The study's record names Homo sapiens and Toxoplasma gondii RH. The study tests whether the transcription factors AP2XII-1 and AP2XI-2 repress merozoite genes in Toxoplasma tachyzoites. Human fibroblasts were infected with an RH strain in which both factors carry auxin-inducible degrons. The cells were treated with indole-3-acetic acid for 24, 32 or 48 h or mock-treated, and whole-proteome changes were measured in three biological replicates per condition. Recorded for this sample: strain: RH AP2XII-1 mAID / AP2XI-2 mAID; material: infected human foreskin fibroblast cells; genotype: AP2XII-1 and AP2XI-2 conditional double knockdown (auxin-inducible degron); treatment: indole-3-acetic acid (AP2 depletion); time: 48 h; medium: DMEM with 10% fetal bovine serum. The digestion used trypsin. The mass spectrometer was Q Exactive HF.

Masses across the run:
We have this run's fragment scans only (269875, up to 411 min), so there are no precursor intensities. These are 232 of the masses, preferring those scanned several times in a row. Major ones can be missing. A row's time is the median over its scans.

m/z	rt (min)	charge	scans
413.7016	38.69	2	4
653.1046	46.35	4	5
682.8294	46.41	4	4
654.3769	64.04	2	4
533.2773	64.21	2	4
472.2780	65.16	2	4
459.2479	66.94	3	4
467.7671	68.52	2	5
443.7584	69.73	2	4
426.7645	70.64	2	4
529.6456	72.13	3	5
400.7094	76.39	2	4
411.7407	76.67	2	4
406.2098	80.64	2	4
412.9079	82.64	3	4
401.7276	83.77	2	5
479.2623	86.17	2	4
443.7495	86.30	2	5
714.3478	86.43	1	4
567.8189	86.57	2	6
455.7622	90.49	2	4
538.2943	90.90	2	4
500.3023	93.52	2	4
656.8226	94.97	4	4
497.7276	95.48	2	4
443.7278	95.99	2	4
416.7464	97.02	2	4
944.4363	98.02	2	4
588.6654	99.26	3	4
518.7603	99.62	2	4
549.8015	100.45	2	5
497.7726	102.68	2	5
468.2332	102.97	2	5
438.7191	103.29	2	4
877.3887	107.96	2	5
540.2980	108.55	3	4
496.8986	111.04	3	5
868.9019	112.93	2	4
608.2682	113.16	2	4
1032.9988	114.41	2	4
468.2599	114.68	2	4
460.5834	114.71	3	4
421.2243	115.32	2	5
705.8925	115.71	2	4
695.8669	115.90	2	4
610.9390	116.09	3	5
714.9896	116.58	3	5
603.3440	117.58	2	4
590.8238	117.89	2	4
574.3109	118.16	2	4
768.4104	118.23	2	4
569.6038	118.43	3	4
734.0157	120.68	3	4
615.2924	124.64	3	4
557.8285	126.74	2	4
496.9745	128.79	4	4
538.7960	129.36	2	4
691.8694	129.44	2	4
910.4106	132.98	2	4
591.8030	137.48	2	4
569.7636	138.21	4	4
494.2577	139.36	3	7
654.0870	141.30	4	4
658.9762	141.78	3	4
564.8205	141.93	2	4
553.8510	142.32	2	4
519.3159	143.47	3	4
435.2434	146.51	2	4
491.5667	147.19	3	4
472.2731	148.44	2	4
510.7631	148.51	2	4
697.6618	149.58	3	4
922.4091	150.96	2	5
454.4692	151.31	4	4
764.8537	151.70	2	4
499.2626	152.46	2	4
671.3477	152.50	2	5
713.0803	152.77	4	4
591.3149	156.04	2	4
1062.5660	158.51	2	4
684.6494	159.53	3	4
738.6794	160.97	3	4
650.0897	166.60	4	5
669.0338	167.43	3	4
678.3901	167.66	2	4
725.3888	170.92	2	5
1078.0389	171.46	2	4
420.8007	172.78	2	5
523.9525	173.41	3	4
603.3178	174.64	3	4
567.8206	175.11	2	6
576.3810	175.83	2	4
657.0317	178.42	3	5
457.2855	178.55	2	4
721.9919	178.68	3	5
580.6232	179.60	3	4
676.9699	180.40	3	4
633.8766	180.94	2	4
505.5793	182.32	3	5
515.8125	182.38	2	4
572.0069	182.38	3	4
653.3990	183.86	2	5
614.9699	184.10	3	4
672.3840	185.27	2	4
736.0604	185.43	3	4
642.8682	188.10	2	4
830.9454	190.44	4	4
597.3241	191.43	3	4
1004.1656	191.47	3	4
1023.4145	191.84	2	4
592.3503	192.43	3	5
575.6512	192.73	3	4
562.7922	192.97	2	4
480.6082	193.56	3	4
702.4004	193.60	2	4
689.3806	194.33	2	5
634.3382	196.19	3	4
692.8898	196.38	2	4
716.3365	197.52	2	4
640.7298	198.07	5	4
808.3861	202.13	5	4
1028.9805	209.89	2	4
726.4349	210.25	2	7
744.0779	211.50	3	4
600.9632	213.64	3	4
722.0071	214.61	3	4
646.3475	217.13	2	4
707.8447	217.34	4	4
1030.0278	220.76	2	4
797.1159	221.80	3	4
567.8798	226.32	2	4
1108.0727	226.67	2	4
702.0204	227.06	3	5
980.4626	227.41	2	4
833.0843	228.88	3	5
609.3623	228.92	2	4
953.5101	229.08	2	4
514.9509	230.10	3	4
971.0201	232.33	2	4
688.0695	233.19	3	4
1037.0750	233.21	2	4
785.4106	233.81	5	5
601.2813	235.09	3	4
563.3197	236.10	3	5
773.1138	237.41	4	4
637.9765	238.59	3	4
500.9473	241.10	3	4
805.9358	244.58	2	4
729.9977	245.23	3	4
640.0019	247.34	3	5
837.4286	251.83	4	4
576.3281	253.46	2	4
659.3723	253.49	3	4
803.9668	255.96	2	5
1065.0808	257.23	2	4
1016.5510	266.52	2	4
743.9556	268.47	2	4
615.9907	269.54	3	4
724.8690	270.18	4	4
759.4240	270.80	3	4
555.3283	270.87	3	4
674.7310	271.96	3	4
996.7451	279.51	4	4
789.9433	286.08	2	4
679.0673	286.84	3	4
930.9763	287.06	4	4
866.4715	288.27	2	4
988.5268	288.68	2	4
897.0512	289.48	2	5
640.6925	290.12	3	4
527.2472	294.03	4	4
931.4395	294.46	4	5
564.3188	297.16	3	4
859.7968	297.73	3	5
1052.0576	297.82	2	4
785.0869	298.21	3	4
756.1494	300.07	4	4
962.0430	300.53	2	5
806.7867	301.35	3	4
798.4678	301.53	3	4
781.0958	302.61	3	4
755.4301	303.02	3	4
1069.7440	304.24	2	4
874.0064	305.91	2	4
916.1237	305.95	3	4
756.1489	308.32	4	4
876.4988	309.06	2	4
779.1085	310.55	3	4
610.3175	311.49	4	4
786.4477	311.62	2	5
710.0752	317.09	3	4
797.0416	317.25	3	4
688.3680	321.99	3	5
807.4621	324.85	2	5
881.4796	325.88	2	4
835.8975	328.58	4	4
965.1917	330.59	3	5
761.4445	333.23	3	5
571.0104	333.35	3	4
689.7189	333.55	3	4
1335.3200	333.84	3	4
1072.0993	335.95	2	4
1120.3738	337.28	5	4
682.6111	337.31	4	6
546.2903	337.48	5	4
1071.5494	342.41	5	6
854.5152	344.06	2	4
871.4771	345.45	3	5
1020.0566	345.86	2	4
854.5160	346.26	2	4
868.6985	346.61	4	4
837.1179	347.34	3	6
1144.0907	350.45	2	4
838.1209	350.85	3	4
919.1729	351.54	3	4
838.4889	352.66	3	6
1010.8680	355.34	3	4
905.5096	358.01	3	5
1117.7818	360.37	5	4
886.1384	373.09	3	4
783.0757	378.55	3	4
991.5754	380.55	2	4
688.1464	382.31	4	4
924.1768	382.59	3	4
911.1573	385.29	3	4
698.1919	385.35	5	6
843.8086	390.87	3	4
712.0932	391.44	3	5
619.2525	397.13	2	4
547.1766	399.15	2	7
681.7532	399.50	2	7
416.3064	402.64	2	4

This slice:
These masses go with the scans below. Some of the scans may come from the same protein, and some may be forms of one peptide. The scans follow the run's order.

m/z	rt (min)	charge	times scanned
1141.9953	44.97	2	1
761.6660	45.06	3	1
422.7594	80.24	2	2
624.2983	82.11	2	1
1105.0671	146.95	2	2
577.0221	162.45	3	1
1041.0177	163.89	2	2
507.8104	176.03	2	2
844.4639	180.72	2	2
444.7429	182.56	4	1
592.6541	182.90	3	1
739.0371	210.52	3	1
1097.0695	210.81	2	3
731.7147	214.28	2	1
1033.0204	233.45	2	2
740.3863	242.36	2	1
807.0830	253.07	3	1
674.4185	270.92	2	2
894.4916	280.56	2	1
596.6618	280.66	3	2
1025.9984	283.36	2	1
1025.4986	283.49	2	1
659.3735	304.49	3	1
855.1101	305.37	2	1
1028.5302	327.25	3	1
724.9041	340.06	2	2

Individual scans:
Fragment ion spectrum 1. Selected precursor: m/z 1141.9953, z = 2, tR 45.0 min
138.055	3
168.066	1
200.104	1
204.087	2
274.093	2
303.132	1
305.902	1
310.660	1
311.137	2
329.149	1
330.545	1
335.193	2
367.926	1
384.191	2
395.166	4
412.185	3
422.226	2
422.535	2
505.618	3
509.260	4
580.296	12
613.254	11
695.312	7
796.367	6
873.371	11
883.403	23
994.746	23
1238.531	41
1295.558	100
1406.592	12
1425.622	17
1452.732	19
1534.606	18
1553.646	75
Assigned peaks:
200.104: int. AQ
303.132: int. TNS
311.137: b3-H2O
329.149: b3
335.193: y3
412.185: b4-H2O
422.226: y4
509.260: y5
580.296: y6
613.254: b6-H2O
695.312: y7
796.367: y8
883.403: y9
1238.531: y12
1295.558: y13
1406.592: y14-H2O
1553.646: y15
What it could be: {"EAQTNSVEEGPEESTDASSSTK": "high, 99%"}

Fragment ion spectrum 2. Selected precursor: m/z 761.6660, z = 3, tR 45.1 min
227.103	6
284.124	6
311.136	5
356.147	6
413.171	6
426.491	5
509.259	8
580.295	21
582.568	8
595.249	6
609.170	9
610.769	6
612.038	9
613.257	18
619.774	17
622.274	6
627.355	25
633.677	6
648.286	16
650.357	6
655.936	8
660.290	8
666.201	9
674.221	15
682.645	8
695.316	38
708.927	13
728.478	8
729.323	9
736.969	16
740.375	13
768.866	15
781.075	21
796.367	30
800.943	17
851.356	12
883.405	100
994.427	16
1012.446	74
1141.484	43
The same neutral mass as scan 1, in a different charge state and at about the same time. Recurring here: that scan's y5, y6, y7, y8 and y9.
Assigned peaks:
227.103: int. PE
284.124: int. EGP
311.136: b3-H2O
356.147: int. PEE
413.171: b4-NH3
509.259: y5
580.295: y6
610.769: y12-H2O++
613.257: b6-H2O
619.774: y12++
648.286: y13++
695.316: y7
796.367: y8
883.405: y9
994.427: y10-H2O
1012.446: y10
1141.484: y11
What it could be: {"EAQTNSVEEGPEESTDASSSTK": "fairly high, 90%"}

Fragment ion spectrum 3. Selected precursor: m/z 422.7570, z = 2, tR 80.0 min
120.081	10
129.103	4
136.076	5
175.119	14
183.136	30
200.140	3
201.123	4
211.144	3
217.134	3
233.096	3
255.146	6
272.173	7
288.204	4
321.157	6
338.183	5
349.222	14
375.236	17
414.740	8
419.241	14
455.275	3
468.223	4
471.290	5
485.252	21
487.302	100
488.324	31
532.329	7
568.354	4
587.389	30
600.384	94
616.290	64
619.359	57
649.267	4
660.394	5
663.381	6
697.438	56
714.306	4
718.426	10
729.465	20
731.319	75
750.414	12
Assigned peaks:
120.081: Imm-F
175.119: y1
217.134: a2
349.222: y6++
487.302: y4
600.384: y5
697.438: y6
What it could be: {"FPILQAR": "high, 98%"}

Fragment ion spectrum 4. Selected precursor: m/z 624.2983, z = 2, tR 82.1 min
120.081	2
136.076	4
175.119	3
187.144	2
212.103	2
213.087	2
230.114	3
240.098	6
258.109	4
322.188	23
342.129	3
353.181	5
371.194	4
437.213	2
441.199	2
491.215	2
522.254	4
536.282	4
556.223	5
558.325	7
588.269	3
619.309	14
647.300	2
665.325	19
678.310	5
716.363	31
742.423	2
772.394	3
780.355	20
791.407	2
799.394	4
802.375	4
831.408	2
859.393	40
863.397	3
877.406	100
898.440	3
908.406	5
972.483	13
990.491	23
Assigned peaks:
120.081: Imm-F
175.119: y1
213.087: int. PD
230.114: a2
240.098: b2-H2O
258.109: b2
322.188: y2
342.129: int. PDE
353.181: b3-H2O
371.194: b3
437.213: y3
441.199: int. PDEV
491.215: int. EVDF
536.282: y4
556.223: int. PDEVD
665.325: y5
780.355: y6
859.393: y7-H2O
877.406: y7
908.406: b8-H2O
972.483: y8-H2O
990.491: y8
What it could be: {"QELPDEVDFR": "high, 99%"}

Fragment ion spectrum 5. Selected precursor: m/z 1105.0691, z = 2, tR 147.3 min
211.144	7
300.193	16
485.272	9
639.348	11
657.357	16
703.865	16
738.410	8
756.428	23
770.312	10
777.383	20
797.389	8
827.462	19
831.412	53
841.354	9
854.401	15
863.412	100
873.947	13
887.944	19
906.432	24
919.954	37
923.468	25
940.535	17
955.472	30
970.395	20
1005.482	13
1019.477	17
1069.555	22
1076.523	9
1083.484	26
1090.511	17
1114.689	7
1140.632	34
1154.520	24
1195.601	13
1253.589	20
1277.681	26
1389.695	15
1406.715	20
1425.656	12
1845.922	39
Assigned peaks:
211.144: int. PL
300.193: y3
485.272: b5
639.348: b13++
657.357: b7
703.865: b14++
738.410: b8-H2O
756.428: b8
777.383: b15++
797.389: b16-NH3++
827.462: b9
854.401: b17-H2O++
863.412: b17++
919.954: b18++
940.535: b10
955.472: b19++
1140.632: b12
1277.681: b13
1389.695: b14-NH3
1406.715: b14
What it could be: {"KLDGATAVALEAHEM[+15.9949]GDLAPLA": "high, 99%"}

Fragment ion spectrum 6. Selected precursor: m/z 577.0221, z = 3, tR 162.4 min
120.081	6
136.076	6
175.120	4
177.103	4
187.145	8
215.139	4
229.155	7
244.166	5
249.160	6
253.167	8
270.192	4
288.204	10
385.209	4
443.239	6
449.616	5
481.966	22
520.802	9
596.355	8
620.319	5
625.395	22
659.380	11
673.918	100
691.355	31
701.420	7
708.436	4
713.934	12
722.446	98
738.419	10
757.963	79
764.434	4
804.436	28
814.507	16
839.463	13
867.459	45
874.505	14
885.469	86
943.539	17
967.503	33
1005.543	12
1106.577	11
Assigned peaks:
175.120: y1
187.145: a2
215.139: b2
270.192: int. LR
481.966: y13+++
596.355: y5
625.395: y11++
673.918: y12++
713.934: y13-NH3++
722.446: y13++
757.963: y14++
814.507: y15++
What it could be: {"TLAPPSALLLRPQVPR": "fairly high, 90%"}

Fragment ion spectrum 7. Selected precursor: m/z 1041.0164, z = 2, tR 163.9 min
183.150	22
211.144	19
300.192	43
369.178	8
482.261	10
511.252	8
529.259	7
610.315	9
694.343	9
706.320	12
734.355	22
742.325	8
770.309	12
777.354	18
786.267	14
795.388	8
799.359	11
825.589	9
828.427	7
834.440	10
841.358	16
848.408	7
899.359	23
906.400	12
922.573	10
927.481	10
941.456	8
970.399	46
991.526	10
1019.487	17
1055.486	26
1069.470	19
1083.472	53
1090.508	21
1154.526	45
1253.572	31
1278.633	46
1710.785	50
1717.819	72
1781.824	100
Against scan 5, this peptide measures about 128.11 Da lighter. Shared peaks include scan 5's y3. Moved by the same mass, divided by the ion's charge: scan 5's b7 to 529.259 (b6 here), b14 to 1278.633 (b13 here), b17++ to 799.359 (b16++ here).
Assigned peaks:
300.192: y3
511.252: b6-H2O
529.259: b6
610.315: b7-H2O
799.359: b16++
1278.633: b13
1710.785: b17
1781.824: b18
What it could be: {"LDGATAVALEAHEM[+15.9949]GDLAPLA": "fairly high, 90%"}

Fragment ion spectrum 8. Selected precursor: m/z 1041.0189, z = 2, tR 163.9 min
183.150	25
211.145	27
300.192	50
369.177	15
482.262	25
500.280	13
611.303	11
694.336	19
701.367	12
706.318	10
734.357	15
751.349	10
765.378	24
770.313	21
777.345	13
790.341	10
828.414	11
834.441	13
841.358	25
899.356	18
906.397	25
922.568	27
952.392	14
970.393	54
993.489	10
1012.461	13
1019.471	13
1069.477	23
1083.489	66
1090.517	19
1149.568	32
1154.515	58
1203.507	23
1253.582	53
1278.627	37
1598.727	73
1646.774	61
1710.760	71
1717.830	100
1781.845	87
The same precursor as scan 7 and at about the same time. Recurring here: scan 7's b13, b18 and y3.
Assigned peaks:
300.192: y3
790.341: b16-H2O++
1069.477: y10
1149.568: b12
1278.627: b13
1717.830: b18-CH4SO
1781.845: b18
What it could be: {"LDGATAVALEAHEM[+15.9949]GDLAPLA": "low, 60%"}

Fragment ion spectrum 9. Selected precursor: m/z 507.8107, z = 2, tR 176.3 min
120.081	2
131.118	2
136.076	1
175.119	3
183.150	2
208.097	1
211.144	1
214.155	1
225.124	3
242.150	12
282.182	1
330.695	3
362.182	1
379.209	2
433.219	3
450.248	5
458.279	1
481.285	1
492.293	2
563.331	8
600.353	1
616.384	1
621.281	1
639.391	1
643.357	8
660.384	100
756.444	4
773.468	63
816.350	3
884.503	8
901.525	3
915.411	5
Assigned peaks:
120.081: Imm-F
175.119: y1
183.150: int. LP-CO
211.144: int. LP
214.155: a2
225.124: b2-NH3
242.150: b2
282.182: int. PLA
330.695: y6++
362.182: y3-NH3
379.209: y3
433.219: y4-NH3
450.248: y4
563.331: y5
643.357: y6-NH3
660.384: y6
756.444: y7-NH3
773.468: y7
884.503: y8-NH3
901.525: y8
What it could be: {"LQLPLAGFR": "high, 99%"}

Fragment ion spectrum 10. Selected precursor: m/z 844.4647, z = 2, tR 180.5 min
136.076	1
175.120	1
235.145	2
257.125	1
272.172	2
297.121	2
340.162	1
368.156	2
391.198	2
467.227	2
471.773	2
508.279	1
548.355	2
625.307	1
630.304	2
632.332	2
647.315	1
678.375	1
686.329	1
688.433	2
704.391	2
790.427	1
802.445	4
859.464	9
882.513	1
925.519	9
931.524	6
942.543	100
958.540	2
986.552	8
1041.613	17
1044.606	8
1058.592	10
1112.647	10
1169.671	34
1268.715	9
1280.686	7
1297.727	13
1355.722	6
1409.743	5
Assigned peaks:
136.076: Imm-Y
175.120: y1
235.145: a2
257.125: int. QQ
391.198: b3
471.773: y8++
508.279: int. PPAEI
548.355: y4
647.315: b6
704.391: y13-H2O++
925.519: y8-NH3
942.543: y8
1041.613: y9
1112.647: y10
1169.671: y11
1297.727: y12
What it could be: {"YVQQGAVPPAEILFR": "high, 99%"}

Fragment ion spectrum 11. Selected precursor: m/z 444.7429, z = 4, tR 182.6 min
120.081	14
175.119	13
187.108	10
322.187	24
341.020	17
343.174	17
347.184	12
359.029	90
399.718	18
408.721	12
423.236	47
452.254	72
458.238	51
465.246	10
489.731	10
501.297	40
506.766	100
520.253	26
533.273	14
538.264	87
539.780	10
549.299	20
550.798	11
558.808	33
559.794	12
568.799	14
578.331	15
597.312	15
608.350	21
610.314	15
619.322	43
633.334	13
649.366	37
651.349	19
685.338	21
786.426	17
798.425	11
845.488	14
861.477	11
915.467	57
Assigned peaks:
120.081: Imm-F
175.119: y1
187.108: a2
322.187: y2
423.236: y3
458.238: b8++
465.246: b4
506.766: b9++
520.253: y4-H2O
538.264: y4
578.331: b5
633.334: y5-H2O
649.366: b6
651.349: y5
786.426: b7
861.477: y7
915.467: b8
What it could be: {"DVLHIAHEPLLDTFR": "high, 99%"}

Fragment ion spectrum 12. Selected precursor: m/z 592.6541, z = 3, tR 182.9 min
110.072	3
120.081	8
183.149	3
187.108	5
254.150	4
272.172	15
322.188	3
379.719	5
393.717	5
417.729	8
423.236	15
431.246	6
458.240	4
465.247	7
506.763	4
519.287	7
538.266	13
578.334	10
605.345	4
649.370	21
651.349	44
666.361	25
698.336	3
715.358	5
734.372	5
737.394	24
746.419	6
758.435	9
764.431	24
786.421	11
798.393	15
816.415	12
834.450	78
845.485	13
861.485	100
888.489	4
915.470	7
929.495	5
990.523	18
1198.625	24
Same neutral mass as scan 11, in a different charge state and at about the same time. Shared peaks include that scan's b8, b8++, b9++, y2, y3, y4, y5 and y7.
Assigned peaks:
110.072: Imm-H
120.081: Imm-F
187.108: a2
322.188: y2
393.717: b7++
423.236: y3
431.246: y7++
458.240: b8++
465.247: b4
506.763: b9++
538.266: y4
578.334: b5
649.370: b6
651.349: y5
746.419: y6-H2O
758.435: a7
764.431: y6
786.421: b7
861.485: y7
915.470: b8
990.523: y8
1198.625: y10
What it could be: {"DVLHIAHEPLLDTFR": "high, 99%"}

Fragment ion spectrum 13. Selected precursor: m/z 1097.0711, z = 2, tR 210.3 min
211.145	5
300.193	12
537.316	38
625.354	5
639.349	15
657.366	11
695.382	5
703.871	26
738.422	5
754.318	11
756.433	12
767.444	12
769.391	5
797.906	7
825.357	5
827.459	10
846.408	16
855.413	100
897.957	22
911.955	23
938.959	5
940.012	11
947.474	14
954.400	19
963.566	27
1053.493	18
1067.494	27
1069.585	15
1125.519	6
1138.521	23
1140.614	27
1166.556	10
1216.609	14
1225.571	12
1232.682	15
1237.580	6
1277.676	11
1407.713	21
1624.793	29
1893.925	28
Against scan 5, this peptide measures about 16.00 Da lighter. Shared peaks include scan 5's b7, b8, b9, b12, b13, b13++, b14++ and y3. Shifted by that mass, divided by the ion's charge: that scan's b15++ to 769.391, b17++ to 855.413, b18++ to 911.955, b19++ to 947.474.
Assigned peaks:
211.145: int. PL
300.193: y3
639.349: b13++
657.366: b7
703.871: b14++
738.422: b8-H2O
756.433: b8
769.391: b15++
797.906: b16++
827.459: b9
846.408: b17-H2O++
855.413: b17++
911.955: b18++
938.959: b19-NH3++
947.474: b19++
1053.493: y10
1069.585: b11
1140.614: b12
1277.676: b13
1893.925: b19
What it could be: {"KLDGATAVALEAHEMGDLAPLA": "high, 99%"}
Probable co-eluting peptide: KPAAGLSAAPVPTAPAAGAPLM[+15.9949]DFGNDFVPPAPR (3+, m/z 1096.57): y5 537.316, b9 767.444, b11 963.566, y11 1216.609

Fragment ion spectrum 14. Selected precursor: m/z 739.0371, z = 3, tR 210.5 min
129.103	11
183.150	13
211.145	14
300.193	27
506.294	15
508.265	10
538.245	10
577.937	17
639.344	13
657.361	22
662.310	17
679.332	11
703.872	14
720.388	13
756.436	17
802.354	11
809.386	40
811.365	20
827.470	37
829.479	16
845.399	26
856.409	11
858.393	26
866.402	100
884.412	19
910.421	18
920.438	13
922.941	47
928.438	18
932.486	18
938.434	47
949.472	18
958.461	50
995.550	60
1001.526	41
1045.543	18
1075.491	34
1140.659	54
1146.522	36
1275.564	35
Compared with scan 13, this peptide measures about 21.96 Da heavier. Shared peaks include scan 13's b7, b8, b9, b13++, b14++ and y3. Shifted by that mass, divided by the ion's charge: scan 13's b17++ to 866.402, b18++ to 922.941, b19++ to 958.461.
Assigned peaks:
183.150: int. PL-CO
211.145: int. PL
300.193: y3
538.245: y10++
639.344: b13++
657.361: b7
703.872: b14++
756.436: b8
809.386: y8
827.470: b9
866.402: b17++
922.941: b18++
938.434: y9
949.472: b19-H2O++
958.461: b19++
1075.491: y10
1146.522: y11
1275.564: y12
What it could be: {"KLDGATAVALEAHEMGDLAPLA with a sodium ion in place of a proton (+21.982 Da); the site is not settled": "fairly high, 90%"}

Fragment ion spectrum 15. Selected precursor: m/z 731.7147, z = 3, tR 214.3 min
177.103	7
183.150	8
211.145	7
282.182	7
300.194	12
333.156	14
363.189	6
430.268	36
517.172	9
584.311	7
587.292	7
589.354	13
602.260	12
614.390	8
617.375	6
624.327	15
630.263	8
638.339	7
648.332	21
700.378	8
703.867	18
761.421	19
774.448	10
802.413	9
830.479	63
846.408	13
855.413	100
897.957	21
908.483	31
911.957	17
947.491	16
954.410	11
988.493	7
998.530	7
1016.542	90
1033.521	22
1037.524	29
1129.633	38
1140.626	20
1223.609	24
Same neutral mass as scan 13, at another charge, but 4 min later. The peaks in common include that scan's b12, b14++, b17++, b18++ and y3.
Assigned peaks:
282.182: y3-H2O
300.194: y3
703.867: b14++
846.408: b17-H2O++
855.413: b17++
911.957: b18++
1140.626: b12
What it could be: {"KLDGATAVALEAHEMGDLAPLA": "low, 60%"}

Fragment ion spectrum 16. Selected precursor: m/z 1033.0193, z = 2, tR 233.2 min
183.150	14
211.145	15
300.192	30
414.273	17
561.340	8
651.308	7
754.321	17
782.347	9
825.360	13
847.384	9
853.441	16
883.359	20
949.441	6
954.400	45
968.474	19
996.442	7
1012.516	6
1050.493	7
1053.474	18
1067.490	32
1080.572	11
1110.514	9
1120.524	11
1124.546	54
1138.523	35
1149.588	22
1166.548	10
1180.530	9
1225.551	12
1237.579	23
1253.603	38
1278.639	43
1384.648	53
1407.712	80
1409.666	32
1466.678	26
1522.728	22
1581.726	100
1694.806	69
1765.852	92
Compared with scan 7, this peptide measures about 15.99 Da lighter. Recurring here: scan 7's b13 and y3. Moved by the same mass: that scan's b17 to 1694.806, b18 to 1765.852.
Assigned peaks:
183.150: int. PL-CO
211.145: int. PL
300.192: y3
782.347: b16-H2O++
1012.516: b11
1124.546: y11
1149.588: b12
1253.603: y12
1278.639: b13
1409.666: b14
1466.678: b15
1581.726: b16
1694.806: b17
1765.852: b18
What it could be: {"LDGATAVALEAHEMGDLAPLA": "high, 99%"}
Probable co-eluting peptide: AAESLADPTEYENLFPGLK (2+, m/z 1033.01): y4 414.273, y5 561.340, y9 1080.572, y12 1407.712

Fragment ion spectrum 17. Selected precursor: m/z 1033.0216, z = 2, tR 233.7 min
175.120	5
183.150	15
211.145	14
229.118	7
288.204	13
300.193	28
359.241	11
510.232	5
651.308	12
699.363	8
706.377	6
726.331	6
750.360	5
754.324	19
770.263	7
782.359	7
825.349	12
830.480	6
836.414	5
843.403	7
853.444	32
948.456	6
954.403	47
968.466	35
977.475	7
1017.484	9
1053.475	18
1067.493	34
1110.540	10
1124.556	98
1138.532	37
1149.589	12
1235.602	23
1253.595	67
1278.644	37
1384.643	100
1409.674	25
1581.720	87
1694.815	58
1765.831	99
The same precursor as scan 16. The peaks in common include that scan's b13, b14, b16, b17, b18, y3, y11 and y12.
Assigned peaks:
183.150: int. PL-CO
211.145: int. PL
229.118: b2
300.193: y3
699.363: b8
782.359: b16-H2O++
1124.556: y11
1149.589: b12
1253.595: y12
1278.644: b13
1409.674: b14
1581.720: b16
1694.815: b17
1765.831: b18
What it could be: {"LDGATAVALEAHEMGDLAPLA": "high, 99%"}

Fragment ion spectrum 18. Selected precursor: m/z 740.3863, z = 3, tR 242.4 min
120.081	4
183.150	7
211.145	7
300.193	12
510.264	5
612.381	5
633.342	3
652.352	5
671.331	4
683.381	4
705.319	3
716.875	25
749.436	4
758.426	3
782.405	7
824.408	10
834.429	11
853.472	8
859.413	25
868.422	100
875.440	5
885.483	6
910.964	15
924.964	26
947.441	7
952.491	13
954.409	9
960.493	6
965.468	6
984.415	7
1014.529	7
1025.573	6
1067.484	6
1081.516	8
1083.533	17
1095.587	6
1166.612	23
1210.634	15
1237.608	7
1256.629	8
Assigned peaks:
183.150: int. PL-CO
211.145: int. PL
300.193: y3
652.352: b13++
683.381: b7
716.875: b14++
782.405: b15++
853.472: b9
859.413: b17-H2O++
868.422: b17++
924.964: b18++
960.493: b19++
1095.587: b11
What it could be: {"[+26.0157]-KLDGATAVALEAHEMGDLAPLA": "very low, 30%"}

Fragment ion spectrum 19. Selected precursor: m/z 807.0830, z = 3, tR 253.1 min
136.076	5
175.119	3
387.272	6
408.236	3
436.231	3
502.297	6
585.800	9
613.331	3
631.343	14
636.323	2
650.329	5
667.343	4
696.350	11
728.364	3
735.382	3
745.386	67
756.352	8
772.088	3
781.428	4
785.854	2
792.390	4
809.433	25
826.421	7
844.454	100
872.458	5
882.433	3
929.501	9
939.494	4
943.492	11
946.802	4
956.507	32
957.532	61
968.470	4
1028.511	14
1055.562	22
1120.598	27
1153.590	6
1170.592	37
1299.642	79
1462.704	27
Assigned peaks:
136.076: Imm-Y
175.119: y1
387.272: y3
408.236: a4
436.231: b4
502.297: y4
585.800: b10++
613.331: y5-H2O
631.343: y5
650.329: b11++
696.350: b6
728.364: y6-NH3
745.386: y6
809.433: b7
844.454: y7
956.507: b8
957.532: y8
1055.562: b9
1120.598: y9
1153.590: y19++
1170.592: b10
1299.642: b11
1462.704: b12
What it could be: {"IANHPYLFVDEYLVNEDLVR": "high, 99%"}

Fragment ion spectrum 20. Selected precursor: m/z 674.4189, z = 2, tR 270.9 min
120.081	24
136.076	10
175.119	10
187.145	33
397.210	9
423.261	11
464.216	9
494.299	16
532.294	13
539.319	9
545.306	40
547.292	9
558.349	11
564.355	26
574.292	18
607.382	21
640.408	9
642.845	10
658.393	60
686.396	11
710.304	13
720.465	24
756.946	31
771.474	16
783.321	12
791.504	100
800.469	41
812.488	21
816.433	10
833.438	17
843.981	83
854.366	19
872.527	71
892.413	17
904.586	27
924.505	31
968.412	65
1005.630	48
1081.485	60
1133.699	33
Assigned peaks:
136.076: Imm-Y
187.145: a2
423.261: y3
494.299: y4
539.319: b5-H2O
558.349: y10-H2O++
607.382: y5
720.465: y6
791.504: y7
904.586: y8
1005.630: y9
1133.699: y10
What it could be: {"TIQTIALLAYLK": "high, 99%"}

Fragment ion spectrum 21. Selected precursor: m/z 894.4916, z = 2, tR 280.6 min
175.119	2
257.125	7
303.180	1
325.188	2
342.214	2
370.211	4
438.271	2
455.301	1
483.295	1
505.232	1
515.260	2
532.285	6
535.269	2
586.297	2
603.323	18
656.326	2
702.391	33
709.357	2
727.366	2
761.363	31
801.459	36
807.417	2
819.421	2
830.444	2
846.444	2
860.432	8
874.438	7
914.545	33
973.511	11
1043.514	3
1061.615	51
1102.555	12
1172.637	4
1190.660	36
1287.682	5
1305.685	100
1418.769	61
Assigned peaks:
175.119: y1
257.125: b3
303.180: y2
342.214: a4
370.211: b4
455.301: a5
483.295: b5
505.232: int. LDEF
515.260: y4-NH3
532.285: y4
586.297: y5-NH3
603.323: y5
702.391: y6
709.357: b7-H2O
727.366: b7
801.459: y7
846.444: a8
874.438: b8
914.545: y8
1061.615: y9
1172.637: y10-H2O
1190.660: y10
1287.682: y11-H2O
1305.685: y11
1418.769: y12
What it could be: {"AGQLLDEFLVVATQQR": "high, 99%"}
Probable co-eluting peptide: LTNLEEFMAANNNLELVPESLC[+57.0215]R (3+, m/z 893.11): y4 535.269, y6 761.363, y7 860.432, y8 973.511, y9 1102.555

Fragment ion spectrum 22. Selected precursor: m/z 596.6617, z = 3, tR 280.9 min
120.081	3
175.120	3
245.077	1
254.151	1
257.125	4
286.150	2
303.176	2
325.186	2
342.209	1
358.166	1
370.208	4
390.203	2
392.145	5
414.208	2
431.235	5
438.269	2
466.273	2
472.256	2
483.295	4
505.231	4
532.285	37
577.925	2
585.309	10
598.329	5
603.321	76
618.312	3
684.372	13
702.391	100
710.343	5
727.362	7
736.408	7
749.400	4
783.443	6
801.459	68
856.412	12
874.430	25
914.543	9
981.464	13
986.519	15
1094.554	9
The same neutral mass as scan 21, at another charge and at about the same time. The peaks in common include that scan's b8, y1, y2, y4, y5, y6, y7 and y8.
Assigned peaks:
120.081: Imm-F
175.120: y1
245.077: int. DE
257.125: b3
286.150: y2-NH3
303.176: y2
370.208: b4
390.203: int. EFL
392.145: int. DEF
414.208: y3-NH3
431.235: y3
466.273: b5-NH3
483.295: b5
505.231: int. LDEF
532.285: y4
585.309: y5-H2O
603.321: y5
684.372: y6-H2O
702.391: y6
710.343: b7-NH3
727.362: b7
783.443: y7-H2O
801.459: y7
856.412: b8-H2O
874.430: b8
914.543: y8
What it could be: {"AGQLLDEFLVVATQQR": "high, 99%"}

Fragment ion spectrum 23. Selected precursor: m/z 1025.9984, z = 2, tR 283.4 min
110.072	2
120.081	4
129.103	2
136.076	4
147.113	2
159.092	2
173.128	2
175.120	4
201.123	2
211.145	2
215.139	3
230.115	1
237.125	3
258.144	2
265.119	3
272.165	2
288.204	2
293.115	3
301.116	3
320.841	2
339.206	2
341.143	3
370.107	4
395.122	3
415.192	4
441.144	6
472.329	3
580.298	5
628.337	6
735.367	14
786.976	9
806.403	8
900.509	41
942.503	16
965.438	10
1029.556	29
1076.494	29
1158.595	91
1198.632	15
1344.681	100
Assigned peaks:
136.076: Imm-Y
159.092: Imm-W
175.120: y1
265.119: a2
288.204: y2
293.115: b2
301.116: int. ENG
472.329: y4
900.509: y8
1029.556: y9
1158.595: y10
1344.681: y11
What it could be: {"YENGELWEEGLEEALLR with an M+1 precursor": "fairly high, 95%", "YEN[+0.9840]GELWEEGLEEALLR": "very low, 5%"}
Either deamidation, or the instrument picked a heavier isotope.

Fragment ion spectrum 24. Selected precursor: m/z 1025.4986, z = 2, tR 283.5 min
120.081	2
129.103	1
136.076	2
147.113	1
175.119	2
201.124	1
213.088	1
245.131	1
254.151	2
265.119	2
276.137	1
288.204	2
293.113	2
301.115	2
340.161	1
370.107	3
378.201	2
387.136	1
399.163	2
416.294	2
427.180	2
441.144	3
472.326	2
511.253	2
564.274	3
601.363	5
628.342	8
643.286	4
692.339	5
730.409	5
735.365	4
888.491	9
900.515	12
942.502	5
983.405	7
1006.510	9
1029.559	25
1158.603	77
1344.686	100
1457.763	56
Assigned peaks:
136.076: Imm-Y
175.119: y1
265.119: a2
288.204: y2
293.113: b2
301.115: int. ENG
472.326: y4
601.363: y5
730.409: y6
900.515: y8
1029.559: y9
1158.603: y10
1344.686: y11
1457.763: y12
What it could be: {"YENGELWEEGLEEALLR": "high, 99%"}

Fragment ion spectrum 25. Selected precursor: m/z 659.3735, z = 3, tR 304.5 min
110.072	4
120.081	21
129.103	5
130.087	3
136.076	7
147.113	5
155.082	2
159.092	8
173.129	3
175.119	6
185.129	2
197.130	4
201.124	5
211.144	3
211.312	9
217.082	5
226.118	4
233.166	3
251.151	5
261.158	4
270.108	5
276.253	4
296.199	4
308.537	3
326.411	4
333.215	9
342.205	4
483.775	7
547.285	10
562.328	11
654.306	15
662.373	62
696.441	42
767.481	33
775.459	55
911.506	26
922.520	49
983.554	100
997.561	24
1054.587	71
Assigned peaks:
120.081: Imm-F
129.103: y1-H2O
130.087: y1-NH3
147.113: y1
173.129: int. LS-CO
185.129: int. LA
201.124: int. LS
217.082: int. TD
233.166: int. FL-CO
261.158: int. FL
333.215: y3
662.373: y6
696.441: b6
767.481: b7
775.459: y7
922.520: y8
983.554: b9
1054.587: b10
What it could be: {"LRELLAATDAFLTDLSVK": "fairly high, 90%"}

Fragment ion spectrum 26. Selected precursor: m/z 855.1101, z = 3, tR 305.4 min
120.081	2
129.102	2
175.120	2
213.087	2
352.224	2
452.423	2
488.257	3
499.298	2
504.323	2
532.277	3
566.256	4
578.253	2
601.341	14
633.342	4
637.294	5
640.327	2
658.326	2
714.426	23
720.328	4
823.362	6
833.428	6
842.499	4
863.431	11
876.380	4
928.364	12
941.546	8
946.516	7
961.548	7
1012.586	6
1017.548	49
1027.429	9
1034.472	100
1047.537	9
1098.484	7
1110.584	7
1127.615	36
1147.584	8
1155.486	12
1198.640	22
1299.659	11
Assigned peaks:
120.081: Imm-F
175.120: y1
566.256: y4
637.294: y5
833.428: b8
946.516: b9
1017.548: b10
1034.472: y8
1047.537: b20-H2O++
What it could be: {"NNSGPHLIIAPLSTLPNWADEFR with an M+1 precursor": "fairly high, 90%"}

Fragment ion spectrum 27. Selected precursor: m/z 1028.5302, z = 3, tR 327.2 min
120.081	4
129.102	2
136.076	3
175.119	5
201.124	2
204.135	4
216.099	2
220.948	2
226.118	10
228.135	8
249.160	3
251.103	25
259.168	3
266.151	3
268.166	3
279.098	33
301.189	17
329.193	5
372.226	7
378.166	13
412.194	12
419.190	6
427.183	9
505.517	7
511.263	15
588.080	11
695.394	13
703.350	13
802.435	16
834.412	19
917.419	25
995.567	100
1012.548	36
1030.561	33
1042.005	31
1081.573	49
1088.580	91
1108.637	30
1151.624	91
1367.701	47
Assigned peaks:
129.102: y1-H2O
136.076: Imm-Y
204.135: y2
226.118: int. APG
251.103: a2
279.098: b2
301.189: y3
372.226: y4
378.166: b3
695.394: y13-NH3++
917.419: b7
995.567: y9
What it could be: {"DYVQPQWVMDSINTGIQLPIHLYAPGK": "fairly high, 90%"}

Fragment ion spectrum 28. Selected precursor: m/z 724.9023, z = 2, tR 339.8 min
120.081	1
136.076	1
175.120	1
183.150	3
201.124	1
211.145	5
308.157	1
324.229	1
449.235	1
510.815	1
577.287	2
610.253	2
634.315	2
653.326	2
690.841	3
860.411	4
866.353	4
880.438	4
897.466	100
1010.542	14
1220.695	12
Assigned peaks:
120.081: Imm-F
175.120: y1
183.150: int. PL-CO
201.124: a2
211.145: int. PL
308.157: b3-H2O
324.229: int. PLL
449.235: y7++
880.438: y7-NH3
897.466: y7
1010.542: y8
1220.695: y10
What it could be: {"EVPLLPFSFMIR": "fairly high, 90%"}

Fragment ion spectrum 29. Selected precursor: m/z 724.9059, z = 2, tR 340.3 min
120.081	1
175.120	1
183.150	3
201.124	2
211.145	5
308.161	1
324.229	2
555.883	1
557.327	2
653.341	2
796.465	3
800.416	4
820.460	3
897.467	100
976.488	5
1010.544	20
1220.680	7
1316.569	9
The same precursor as scan 28. Shared peaks include that scan's y1, y7, y8 and y10.
Assigned peaks:
120.081: Imm-F
175.120: y1
183.150: int. PL-CO
201.124: a2
211.145: int. PL
308.161: b3-H2O
324.229: int. PLL
653.341: y5
796.465: b7
800.416: y6
897.467: y7
1010.544: y8
1220.680: y10
What it could be: {"EVPLLPFSFMIR": "high, 99%"}

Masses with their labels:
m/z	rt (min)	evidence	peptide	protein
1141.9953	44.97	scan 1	EAQTNSVEEGPEESTDASSSTK	Pescadillo homolog (B6KF87)
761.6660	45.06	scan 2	EAQTNSVEEGPEESTDASSSTK	Pescadillo homolog (B6KF87)
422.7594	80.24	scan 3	FPILQAR	Pescadillo homolog (B6KF87)
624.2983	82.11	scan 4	QELPDEVDFR	Pescadillo homolog (B6KF87)
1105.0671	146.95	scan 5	KLDGATAVALEAHEM[+15.9949]GDLAPLA	ADF
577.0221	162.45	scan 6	TLAPPSALLLRPQVPR	Putative SWI2/SNF2 Brahma (V4Z301)
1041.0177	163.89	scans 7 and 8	LDGATAVALEAHEM[+15.9949]GDLAPLA	ADF
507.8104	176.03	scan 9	LQLPLAGFR	Pescadillo homolog (B6KF87)
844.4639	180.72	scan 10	YVQQGAVPPAEILFR	Putative SWI2/SNF2 Brahma (V4Z301)
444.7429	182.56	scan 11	DVLHIAHEPLLDTFR	Pescadillo homolog (B6KF87)
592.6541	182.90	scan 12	DVLHIAHEPLLDTFR	Pescadillo homolog (B6KF87)
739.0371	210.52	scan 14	KLDGATAVALEAHEMGDLAPLA plus a sodium ion in place of a proton (+21.982 Da), site not determined	ADF
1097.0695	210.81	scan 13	KLDGATAVALEAHEMGDLAPLA	ADF
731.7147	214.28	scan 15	KLDGATAVALEAHEMGDLAPLA (uncertain)	ADF, if the peptide is right
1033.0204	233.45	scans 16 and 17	LDGATAVALEAHEMGDLAPLA	ADF
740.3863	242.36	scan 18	[+26.0157]-KLDGATAVALEAHEMGDLAPLA (only a guess)	ADF, if the peptide is right
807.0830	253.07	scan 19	IANHPYLFVDEYLVNEDLVR	Putative SWI2/SNF2 Brahma (V4Z301)
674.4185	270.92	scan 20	TIQTIALLAYLK	Putative SWI2/SNF2 Brahma (V4Z301)
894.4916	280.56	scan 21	AGQLLDEFLVVATQQR	Pescadillo homolog (B6KF87)
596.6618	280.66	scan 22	AGQLLDEFLVVATQQR	Pescadillo homolog (B6KF87)
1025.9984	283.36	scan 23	YENGELWEEGLEEALLR with an M+1 precursor	Putative SWI2/SNF2 Brahma (V4Z301)
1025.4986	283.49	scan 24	YENGELWEEGLEEALLR	Putative SWI2/SNF2 Brahma (V4Z301)
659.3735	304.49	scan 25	LRELLAATDAFLTDLSVK	Putative SWI2/SNF2 Brahma (V4Z301)
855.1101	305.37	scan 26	NNSGPHLIIAPLSTLPNWADEFR with an M+1 precursor	Putative SWI2/SNF2 Brahma (V4Z301)
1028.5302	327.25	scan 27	DYVQPQWVMDSINTGIQLPIHLYAPGK	Pescadillo homolog (B6KF87)
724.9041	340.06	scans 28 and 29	EVPLLPFSFMIR	Pescadillo homolog (B6KF87)

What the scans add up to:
- Scans 1, 2, 3, 4, 9, 11, 12, 21, 22, 27, 28 and 29: 8 peptides of Pescadillo homolog (BN1205_091780, B6KF87, Toxoplasma gondii). These scans cover residues 26-34, 63-77, 157-172, 205-214, 294-300, 474-485, 528-554 and 630-651 of its 733 residues.
- Scans 5, 7, 13, 14, 16 and 17: 2 peptides of Actin depolymerizing factor ADF (ADF, O15902, Toxoplasma gondii). These scans cover residues 97-118 of its 118 residues. Scans 8, 15 and 18 may belong here too.
- Scans 6, 10, 19, 20, 23, 24, 25 and 26: 7 peptides of Putative SWI2/SNF2 Brahma (BN1205_011450, V4Z301, Toxoplasma gondii). These scans cover residues 167-181, 285-300, 556-573, 722-733, 737-759, 986-1005 and 1452-1468 of its 1628 residues.